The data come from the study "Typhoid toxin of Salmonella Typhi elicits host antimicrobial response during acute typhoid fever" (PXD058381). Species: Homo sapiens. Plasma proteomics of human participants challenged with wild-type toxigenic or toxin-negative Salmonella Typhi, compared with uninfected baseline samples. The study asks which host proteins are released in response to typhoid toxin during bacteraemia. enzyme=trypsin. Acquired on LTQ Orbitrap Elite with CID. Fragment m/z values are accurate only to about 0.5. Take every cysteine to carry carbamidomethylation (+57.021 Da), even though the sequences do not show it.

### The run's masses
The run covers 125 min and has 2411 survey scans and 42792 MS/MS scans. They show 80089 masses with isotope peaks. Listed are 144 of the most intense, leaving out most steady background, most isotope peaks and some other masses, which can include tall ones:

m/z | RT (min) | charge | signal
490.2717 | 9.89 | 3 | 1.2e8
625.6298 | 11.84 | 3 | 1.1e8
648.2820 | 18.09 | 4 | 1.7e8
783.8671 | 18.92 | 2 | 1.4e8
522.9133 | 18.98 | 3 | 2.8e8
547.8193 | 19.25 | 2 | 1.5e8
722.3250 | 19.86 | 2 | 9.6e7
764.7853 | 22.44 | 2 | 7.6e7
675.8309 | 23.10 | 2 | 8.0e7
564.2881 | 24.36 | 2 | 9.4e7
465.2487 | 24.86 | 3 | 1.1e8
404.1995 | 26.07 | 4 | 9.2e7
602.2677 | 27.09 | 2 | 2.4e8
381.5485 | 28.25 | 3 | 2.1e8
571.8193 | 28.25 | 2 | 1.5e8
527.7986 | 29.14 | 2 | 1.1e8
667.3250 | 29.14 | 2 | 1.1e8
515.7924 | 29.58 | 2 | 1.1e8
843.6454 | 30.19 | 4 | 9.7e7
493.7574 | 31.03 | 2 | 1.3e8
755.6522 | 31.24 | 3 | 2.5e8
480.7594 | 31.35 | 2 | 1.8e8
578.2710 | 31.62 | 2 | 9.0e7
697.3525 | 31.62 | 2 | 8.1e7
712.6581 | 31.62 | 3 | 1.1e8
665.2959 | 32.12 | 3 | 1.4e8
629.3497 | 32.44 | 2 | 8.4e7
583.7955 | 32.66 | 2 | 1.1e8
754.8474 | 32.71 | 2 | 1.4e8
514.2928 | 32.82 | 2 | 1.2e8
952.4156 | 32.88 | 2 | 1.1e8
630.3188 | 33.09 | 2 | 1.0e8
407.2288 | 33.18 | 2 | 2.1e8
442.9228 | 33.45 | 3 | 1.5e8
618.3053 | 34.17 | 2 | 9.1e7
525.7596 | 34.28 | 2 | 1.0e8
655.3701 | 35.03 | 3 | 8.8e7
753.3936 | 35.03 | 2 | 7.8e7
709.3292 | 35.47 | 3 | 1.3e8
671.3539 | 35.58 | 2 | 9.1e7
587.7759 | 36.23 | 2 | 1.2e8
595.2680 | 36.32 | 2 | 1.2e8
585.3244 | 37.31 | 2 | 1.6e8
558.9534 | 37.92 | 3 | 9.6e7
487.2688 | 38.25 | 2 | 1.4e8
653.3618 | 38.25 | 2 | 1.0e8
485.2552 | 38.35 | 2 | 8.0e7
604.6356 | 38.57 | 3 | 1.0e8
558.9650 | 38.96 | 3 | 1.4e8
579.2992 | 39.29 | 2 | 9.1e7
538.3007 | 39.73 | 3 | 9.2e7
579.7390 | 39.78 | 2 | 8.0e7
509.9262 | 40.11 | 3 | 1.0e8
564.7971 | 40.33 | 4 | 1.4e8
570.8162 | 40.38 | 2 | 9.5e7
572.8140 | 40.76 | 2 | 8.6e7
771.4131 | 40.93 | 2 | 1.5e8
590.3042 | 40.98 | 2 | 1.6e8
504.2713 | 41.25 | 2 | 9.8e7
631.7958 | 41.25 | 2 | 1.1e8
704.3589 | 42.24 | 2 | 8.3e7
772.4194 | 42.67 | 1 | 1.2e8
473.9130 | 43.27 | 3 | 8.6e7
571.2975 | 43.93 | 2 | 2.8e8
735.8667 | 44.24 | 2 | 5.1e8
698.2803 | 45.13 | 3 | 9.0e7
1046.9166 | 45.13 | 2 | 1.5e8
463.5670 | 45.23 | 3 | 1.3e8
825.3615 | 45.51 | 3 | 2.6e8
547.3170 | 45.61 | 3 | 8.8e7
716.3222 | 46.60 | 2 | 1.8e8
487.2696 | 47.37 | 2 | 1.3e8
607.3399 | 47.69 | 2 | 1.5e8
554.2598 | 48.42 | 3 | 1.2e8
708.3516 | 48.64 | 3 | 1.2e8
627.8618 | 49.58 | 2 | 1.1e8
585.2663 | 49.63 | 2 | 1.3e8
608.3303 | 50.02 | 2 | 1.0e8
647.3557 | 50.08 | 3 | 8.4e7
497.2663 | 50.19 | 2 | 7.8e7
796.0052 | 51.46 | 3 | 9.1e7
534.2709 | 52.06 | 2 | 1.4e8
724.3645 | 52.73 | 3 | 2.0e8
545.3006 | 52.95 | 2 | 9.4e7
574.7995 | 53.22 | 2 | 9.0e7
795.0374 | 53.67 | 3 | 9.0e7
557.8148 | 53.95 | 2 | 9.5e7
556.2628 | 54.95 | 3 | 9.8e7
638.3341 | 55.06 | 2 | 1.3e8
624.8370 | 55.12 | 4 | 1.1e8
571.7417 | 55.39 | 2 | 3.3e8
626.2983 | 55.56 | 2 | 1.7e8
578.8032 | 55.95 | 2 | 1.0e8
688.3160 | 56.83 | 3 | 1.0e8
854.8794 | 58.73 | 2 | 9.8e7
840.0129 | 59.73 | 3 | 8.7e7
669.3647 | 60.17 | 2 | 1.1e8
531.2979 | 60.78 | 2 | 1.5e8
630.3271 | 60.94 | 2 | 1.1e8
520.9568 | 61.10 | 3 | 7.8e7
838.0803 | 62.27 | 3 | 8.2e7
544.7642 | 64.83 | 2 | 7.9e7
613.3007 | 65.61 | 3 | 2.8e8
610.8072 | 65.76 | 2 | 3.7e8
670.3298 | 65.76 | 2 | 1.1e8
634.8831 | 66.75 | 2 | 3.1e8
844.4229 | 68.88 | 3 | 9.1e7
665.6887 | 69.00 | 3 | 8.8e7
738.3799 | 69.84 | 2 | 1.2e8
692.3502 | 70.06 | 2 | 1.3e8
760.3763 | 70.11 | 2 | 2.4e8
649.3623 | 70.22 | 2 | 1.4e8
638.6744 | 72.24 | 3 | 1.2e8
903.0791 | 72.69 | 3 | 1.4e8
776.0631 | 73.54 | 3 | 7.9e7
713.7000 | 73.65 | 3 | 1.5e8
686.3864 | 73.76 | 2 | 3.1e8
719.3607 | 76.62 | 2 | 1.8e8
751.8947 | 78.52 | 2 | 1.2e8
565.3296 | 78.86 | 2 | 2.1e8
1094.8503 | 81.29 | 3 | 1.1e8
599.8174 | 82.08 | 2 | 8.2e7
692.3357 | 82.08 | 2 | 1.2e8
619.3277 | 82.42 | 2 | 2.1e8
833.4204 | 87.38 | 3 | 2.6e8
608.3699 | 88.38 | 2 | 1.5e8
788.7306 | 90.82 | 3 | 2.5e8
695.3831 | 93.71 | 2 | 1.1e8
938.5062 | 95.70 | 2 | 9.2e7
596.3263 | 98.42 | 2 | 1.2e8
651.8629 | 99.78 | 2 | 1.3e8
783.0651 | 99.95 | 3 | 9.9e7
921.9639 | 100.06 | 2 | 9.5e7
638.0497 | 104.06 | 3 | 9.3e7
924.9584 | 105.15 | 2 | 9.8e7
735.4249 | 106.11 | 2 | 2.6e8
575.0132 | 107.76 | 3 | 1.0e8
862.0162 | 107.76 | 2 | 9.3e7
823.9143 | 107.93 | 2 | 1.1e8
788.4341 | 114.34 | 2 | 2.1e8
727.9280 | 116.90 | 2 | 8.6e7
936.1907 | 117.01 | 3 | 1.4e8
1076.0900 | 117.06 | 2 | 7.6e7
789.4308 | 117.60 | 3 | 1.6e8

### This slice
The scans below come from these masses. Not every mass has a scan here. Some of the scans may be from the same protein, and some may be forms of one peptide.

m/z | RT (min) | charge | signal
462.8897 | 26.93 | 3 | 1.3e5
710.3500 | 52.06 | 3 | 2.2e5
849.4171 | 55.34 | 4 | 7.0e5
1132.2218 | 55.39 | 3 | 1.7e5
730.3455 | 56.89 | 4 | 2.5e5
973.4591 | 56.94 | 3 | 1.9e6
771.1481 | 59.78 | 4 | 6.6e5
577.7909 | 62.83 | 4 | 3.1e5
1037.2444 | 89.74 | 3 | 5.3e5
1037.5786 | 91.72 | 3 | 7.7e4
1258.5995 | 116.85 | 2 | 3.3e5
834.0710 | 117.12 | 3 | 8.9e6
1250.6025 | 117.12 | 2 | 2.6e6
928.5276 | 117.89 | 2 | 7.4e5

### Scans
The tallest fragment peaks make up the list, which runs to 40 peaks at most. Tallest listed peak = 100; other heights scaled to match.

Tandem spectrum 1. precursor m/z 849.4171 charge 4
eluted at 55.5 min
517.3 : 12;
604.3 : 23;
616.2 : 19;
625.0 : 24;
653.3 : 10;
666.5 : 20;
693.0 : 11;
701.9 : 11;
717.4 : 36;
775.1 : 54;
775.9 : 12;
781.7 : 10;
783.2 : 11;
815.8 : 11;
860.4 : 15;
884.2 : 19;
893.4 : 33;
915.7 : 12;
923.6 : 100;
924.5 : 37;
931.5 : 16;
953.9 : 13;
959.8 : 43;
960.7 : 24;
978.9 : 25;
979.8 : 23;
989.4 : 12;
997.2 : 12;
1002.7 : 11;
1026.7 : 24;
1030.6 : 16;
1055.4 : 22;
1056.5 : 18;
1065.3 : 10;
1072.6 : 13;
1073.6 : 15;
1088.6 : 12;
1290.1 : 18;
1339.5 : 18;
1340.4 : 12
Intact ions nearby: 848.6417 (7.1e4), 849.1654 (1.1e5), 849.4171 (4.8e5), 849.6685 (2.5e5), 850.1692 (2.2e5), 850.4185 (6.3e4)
Proposed sequence: IAYKNWETEITAQPDGGKTENCAVLSGAANGK at M+1
Certainty: 85%
Close rivals: other [15%]
Peak assignments:
517.3 → y6
604.3 → y7
625.0 → b10^2
717.4 → y8
775.1 → b13^2
783.2 → b21^3
860.4 → b23^3
893.4 → b24^3
923.6 → y19^2
959.8 → b26^3
989.4 → b8-NH3
1030.6 → y11-NH3
1073.6 → y22^2
1290.1 → b23^2
1339.5 → b24^2

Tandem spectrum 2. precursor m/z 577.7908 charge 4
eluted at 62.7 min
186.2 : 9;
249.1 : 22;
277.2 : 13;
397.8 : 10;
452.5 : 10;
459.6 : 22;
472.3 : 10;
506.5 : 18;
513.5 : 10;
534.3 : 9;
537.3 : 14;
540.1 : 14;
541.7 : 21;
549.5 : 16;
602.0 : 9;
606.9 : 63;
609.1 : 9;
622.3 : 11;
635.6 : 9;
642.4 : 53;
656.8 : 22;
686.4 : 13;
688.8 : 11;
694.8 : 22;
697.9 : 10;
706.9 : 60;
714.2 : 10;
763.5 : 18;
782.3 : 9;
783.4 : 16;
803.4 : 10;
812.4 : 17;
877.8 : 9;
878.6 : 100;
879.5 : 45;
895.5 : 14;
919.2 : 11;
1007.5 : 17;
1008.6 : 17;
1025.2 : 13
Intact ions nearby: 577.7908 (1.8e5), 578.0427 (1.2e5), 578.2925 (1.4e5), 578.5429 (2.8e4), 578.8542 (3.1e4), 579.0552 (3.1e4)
Proposed sequence: LNIMVDPLEATVSCSGSHHIK
Certainty: 99%
Peak assignments:
472.3 → b4
534.3 → y4
606.9 → y11^2
642.4 → y12^2
656.8 → y18^3
686.4 → b6
697.9 → y13-H2O^2
706.9 → y13^2
763.5 → y14^2 or b14-H2O^2
783.4 → b7
812.4 → y15^2
878.6 → b8-H2O
879.5 → b8-H2O 13C
919.2 → y17^2
1007.5 → b9-H2O
1025.2 → b19^2

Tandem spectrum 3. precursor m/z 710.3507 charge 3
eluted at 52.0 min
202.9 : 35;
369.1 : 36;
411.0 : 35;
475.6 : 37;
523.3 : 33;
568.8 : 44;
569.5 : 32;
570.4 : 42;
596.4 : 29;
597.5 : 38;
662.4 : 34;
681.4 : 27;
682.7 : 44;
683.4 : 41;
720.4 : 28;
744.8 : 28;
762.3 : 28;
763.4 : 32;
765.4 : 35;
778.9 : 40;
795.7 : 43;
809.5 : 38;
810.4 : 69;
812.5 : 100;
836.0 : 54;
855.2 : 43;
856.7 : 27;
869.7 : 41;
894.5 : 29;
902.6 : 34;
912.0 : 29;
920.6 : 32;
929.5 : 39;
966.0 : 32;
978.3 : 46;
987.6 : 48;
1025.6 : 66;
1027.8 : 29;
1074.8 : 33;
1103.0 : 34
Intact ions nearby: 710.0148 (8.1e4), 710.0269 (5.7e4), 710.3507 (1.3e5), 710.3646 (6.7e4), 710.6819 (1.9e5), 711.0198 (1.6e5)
Proposed sequence: not identified

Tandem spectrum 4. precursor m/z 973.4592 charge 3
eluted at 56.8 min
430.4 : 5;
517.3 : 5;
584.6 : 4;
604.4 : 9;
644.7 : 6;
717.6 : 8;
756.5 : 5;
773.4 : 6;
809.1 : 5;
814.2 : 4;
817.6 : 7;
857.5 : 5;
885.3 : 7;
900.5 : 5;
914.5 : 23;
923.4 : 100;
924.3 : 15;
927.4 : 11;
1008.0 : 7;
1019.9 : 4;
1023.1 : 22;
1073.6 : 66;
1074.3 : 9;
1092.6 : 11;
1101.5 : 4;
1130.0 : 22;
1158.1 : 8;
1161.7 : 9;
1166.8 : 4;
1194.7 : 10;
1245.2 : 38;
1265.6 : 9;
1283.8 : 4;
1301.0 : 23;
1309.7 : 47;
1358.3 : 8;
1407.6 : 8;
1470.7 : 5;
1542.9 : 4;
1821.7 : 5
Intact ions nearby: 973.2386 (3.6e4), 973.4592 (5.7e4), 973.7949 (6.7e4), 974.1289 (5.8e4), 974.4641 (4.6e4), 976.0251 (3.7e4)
Proposed sequence: NWETEITAQPDGGKTENCAVLSGAANGK
Certainty: 99%
Peak assignments:
430.4 → b3
517.3 → y6
604.4 → y7
717.6 → y8
756.5 → b6-NH3
773.4 → b6
817.6 → y17^2
857.5 → b7-NH3
914.5 → y19-H2O^2
923.4 → y19^2
927.4 → b17-H2O^2 or b8-H2O
1023.1 → y21^2
1073.6 → b9 or y22^2
1092.6 → b20-H2O^2
1101.5 → b20^2
1130.0 → y23^2
1158.1 → b21^2
1161.7 → y12
1194.7 → y24^2
1245.2 → y25^2
1265.6 → b24^2
1301.0 → y26-H2O^2 or b25^2
1309.7 → y26^2
1358.3 → b26^2

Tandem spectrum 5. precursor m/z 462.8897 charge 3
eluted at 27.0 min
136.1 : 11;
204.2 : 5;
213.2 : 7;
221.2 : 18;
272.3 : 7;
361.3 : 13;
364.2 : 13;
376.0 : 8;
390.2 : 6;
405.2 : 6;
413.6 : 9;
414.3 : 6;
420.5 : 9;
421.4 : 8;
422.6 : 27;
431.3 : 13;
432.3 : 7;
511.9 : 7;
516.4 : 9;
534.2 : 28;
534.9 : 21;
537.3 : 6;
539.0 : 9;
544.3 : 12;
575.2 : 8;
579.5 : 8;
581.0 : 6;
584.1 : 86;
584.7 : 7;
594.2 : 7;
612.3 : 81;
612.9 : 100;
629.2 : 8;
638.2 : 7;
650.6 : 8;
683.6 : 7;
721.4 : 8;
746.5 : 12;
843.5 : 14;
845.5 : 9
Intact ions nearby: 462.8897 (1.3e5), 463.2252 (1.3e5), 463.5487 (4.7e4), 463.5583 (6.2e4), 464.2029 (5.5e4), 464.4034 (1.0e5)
Proposed sequence: YGVSHPDAGAAWR
Certainty: 99%
Peak assignments:
136.1 → Y immonium
221.2 → b2
361.3 → y2
405.2 → b8-H2O^2
422.6 → y8^2
516.4 → a5
534.2 → y10^2
544.3 → b5
584.1 → y11^2
612.3 → y12^2
746.5 → y7
843.5 → y8

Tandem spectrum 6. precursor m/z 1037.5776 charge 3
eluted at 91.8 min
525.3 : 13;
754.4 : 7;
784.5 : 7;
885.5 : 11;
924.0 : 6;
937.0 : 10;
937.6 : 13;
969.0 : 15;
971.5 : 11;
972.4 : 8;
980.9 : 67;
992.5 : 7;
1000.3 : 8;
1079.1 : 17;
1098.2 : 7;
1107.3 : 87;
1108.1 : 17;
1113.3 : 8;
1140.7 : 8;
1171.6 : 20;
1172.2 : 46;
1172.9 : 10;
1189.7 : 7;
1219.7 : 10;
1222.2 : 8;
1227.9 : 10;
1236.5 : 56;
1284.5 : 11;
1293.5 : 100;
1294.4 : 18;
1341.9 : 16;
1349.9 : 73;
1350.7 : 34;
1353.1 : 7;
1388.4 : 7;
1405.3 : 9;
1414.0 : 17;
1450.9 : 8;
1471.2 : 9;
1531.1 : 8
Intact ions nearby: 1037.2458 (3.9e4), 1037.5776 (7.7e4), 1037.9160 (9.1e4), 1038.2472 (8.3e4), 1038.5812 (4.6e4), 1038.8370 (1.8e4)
Proposed sequence: AVLQLNEEGVDTAGSTGVTLNLTSKPIILR at M+1
Certainty: 85%
Close rivals: other [15%]
Peak assignments:
525.3 → b5
784.5 → b16-H2O^2
885.5 → y17^2
971.5 → y19^2
980.9 → y28^3
1079.1 → y21^2
1098.2 → y22-H2O^2
1107.3 → y22^2
1140.7 → a11
1171.6 → y23^2
1236.5 → y24^2
1284.5 → y25-H2O^2 or y25-NH3^2
1293.5 → y25^2
1349.9 → y26^2
1414.0 → y27^2
1450.9 → y13-NH3

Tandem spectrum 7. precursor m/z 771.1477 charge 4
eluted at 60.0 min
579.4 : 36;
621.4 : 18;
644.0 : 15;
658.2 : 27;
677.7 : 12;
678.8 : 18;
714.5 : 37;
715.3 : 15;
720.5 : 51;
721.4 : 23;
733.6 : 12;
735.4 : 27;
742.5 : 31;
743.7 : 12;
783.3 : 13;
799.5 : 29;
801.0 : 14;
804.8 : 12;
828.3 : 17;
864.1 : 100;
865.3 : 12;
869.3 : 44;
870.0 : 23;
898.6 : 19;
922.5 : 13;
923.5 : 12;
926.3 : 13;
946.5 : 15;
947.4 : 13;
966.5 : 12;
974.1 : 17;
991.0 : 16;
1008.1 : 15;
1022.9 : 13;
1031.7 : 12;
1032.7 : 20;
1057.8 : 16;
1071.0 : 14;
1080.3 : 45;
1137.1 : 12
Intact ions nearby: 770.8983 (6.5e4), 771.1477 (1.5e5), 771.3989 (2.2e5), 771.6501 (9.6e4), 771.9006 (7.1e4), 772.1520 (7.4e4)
Proposed sequence: IHILPSM[Oxidation]NPDGYEVAAAQGPNKPGYLVGR at M+1
Certainty: 90%
Peak assignments:
579.4 → y11^2
714.5 → y14^2
720.5 → y21^3
742.5 → b13^2
799.5 → y16^2
864.1 → y17^2
898.6 → b17^2
922.5 → b8
974.1 → y19^2
991.0 → b19^2
1031.7 → y20^2
1080.3 → y21^2
1137.1 → y22^2

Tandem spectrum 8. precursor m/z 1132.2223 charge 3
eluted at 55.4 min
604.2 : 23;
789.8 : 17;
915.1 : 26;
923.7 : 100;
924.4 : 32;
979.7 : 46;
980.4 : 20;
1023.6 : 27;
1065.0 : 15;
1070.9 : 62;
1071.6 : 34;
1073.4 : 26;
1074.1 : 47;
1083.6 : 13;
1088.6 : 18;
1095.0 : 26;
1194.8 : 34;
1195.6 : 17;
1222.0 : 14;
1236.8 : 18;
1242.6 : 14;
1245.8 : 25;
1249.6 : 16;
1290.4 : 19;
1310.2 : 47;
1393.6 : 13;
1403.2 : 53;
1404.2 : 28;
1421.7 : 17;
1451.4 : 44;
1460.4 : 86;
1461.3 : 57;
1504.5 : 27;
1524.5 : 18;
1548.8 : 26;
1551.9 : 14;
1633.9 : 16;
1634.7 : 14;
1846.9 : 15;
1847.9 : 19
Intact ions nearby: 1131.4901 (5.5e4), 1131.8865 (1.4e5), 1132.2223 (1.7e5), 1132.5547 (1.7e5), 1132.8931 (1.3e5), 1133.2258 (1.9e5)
Proposed sequence: IAYKNWETEITAQPDGGKTEN[Deamidated]CAVLSGAANGK
Certainty: 45%
Close rivals: IAYKNWETEITAQPDGGKTENCAVLSGAAN[Deamidated]GK [30%]; other [25%]
Positional isomers that this scan does not fully resolve.
Peak assignments for the first candidate:
604.2 → y7
789.8 → y16^2
915.1 → y19-H2O^2
923.7 → y19^2
1023.6 → y21^2
1070.9 → y30^3
1074.1 → y22^2
1083.6 → b31^3
1194.8 → y24^2
1236.8 → y25-H2O^2
1245.8 → y25^2 or b22-H2O^2
1290.4 → b23^2
1310.2 → y26^2
1403.2 → y27^2
1451.4 → y28-H2O^2
1460.4 → y28^2
1524.5 → y29^2
1548.8 → b13
1846.9 → y19
1847.9 → y19 13C

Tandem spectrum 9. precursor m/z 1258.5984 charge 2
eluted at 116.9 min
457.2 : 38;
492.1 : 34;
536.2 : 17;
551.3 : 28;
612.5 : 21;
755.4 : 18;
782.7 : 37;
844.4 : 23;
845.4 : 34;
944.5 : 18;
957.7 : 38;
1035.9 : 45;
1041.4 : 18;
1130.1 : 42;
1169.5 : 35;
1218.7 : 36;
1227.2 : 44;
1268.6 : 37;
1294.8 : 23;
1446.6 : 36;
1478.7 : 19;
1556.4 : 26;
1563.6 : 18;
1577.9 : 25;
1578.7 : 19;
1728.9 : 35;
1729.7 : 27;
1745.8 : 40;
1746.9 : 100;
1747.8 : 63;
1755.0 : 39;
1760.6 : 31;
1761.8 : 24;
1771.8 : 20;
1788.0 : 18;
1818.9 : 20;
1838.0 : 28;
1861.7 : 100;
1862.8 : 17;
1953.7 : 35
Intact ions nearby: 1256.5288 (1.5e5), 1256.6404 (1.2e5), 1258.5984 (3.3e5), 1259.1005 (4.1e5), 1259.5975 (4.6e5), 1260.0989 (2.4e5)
Proposed sequence: DALENIDPATQM[Oxidation]MILNCIYFK
Certainty: 45%
Close rivals: DALENIDPATQMM[Oxidation]ILNCIYFK [45%]
Positional isomers that this scan does not fully resolve.
Peak assignments for the first candidate:
457.2 → y3
844.4 → y6
1446.6 → b13
1577.9 → y12
1578.7 → y12 13C
1745.8 → y14

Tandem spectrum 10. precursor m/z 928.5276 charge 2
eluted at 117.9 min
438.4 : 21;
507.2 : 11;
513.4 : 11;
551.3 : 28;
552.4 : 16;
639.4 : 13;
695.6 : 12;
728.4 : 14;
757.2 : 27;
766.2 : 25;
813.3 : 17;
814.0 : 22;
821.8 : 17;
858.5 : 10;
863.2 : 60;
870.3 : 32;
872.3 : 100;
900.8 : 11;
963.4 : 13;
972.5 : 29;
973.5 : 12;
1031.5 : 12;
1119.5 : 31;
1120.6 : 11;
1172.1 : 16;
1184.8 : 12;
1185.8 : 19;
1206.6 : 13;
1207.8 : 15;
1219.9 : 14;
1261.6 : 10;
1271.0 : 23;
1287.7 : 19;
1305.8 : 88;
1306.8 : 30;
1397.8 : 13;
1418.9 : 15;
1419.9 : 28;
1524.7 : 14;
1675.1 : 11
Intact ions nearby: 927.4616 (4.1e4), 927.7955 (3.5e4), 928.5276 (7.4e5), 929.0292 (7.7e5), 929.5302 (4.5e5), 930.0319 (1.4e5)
Proposed sequence: VRGSTGVAAAAGLHRYLR at M+1
Certainty: 60%
Close rivals: other [40%]
Peak assignments:
639.4 → b7-H2O
728.4 → b8
870.3 → b10

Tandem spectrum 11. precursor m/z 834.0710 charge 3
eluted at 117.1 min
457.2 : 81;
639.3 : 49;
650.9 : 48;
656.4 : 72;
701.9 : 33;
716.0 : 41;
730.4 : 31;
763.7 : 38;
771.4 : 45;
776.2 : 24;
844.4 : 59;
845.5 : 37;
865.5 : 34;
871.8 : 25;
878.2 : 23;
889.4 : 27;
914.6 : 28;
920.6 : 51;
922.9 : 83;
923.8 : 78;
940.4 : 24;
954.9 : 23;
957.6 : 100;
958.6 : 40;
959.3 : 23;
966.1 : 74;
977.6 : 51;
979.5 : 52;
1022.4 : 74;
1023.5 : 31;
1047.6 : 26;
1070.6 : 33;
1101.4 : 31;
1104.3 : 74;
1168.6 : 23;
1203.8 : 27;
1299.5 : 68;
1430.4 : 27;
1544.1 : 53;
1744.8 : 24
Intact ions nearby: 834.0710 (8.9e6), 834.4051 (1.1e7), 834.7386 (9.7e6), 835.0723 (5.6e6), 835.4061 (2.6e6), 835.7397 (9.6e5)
Proposed sequence: DALENIDPATQMMILNCIYFK
Certainty: 99%
Peak assignments:
457.2 → y3
639.3 → b6-NH3
656.4 → b6
716.0 → b13^2
730.4 → y5
763.7 → b14-H2O^2
771.4 → b7
844.4 → y6
845.5 → y6 13C
865.5 → y14^2
922.9 → y15^2
940.4 → y7-NH3
957.6 → y7
958.6 → y7 13C
966.1 → b17^2
979.5 → y16^2
1022.4 → b18^2
1070.6 → y8
1101.4 → y18^2
1104.3 → b19^2
1168.6 → b11
1299.5 → b12

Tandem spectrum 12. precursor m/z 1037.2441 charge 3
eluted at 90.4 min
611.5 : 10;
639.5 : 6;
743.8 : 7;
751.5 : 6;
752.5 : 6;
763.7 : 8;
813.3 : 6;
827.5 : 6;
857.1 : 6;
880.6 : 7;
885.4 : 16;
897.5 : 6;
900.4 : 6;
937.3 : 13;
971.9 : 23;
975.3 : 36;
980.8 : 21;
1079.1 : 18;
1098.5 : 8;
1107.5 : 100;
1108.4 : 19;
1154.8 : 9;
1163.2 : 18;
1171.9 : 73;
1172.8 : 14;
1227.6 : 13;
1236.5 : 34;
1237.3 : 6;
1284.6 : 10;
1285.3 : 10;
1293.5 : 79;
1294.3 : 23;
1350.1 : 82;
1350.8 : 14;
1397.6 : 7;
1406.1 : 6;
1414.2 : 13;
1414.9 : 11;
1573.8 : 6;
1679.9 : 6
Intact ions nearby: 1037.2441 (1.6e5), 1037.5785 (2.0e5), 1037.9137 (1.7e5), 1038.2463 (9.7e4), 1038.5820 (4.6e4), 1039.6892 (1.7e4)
Proposed sequence: AVLQLNEEGVDTAGSTGVTLNLTSKPIILR
Certainty: 90%
Peak assignments:
611.5 → y5
639.5 → b6
751.5 → b7-NH3
857.1 → y16^2
880.6 → b8-NH3
885.4 → y17^2
897.5 → b8
900.4 → y26^3
971.9 → y19^2
980.8 → y28^3
1079.1 → y21^2
1098.5 → y22-H2O^2 or y22-NH3^2
1107.5 → y22^2
1154.8 → y10
1171.9 → y23^2
1227.6 → y24-H2O^2 or y24-NH3^2
1236.5 → y24^2
1284.6 → y25-H2O^2 or y25-NH3^2
1293.5 → y25^2
1350.1 → y26^2
1350.8 → y12-H2O
1397.6 → b14
1414.2 → y27^2

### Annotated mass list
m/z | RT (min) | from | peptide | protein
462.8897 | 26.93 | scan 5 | YGVSHPDAGAAWR | NAGLU
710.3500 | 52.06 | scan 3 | unlabelled | -
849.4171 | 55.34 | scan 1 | IAYKNWETEITAQPDGGKTENCAVLSGAANGK at M+1 | CLEC3B
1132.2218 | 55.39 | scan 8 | IAYKNWETEITAQPDGGKTEN[Deamidated]CAVLSGAANGK (only a guess) | CLEC3B, if the peptide is right
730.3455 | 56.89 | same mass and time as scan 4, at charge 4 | NWETEITAQPDGGKTENCAVLSGAANGK | CLEC3B
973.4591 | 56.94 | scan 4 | NWETEITAQPDGGKTENCAVLSGAANGK | CLEC3B
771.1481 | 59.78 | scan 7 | IHILPSM[Oxidation]NPDGYEVAAAQGPNKPGYLVGR at M+1 | CPN1
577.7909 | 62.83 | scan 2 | LNIMVDPLEATVSCSGSHHIK | ADGRF5
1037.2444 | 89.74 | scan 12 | AVLQLNEEGVDTAGSTGVTLNLTSKPIILR | SERPINA6
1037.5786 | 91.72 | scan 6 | AVLQLNEEGVDTAGSTGVTLNLTSKPIILR at M+1 | SERPINA6
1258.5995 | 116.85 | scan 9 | DALENIDPATQM[Oxidation]MILNCIYFK (site uncertain) | SERPIND1
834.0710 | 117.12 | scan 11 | DALENIDPATQMMILNCIYFK | SERPIND1
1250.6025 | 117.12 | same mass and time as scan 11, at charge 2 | DALENIDPATQMMILNCIYFK | SERPIND1
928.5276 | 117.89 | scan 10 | VRGSTGVAAAAGLHRYLR at M+1 (uncertain) | NAGLU, if the peptide is right

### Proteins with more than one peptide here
- Scans 1 and 4: 2 peptides of Tetranectin (CLEC3B, P05452). These scans cover residues 152-183 of its 202 residues. Scan 8 may belong here too.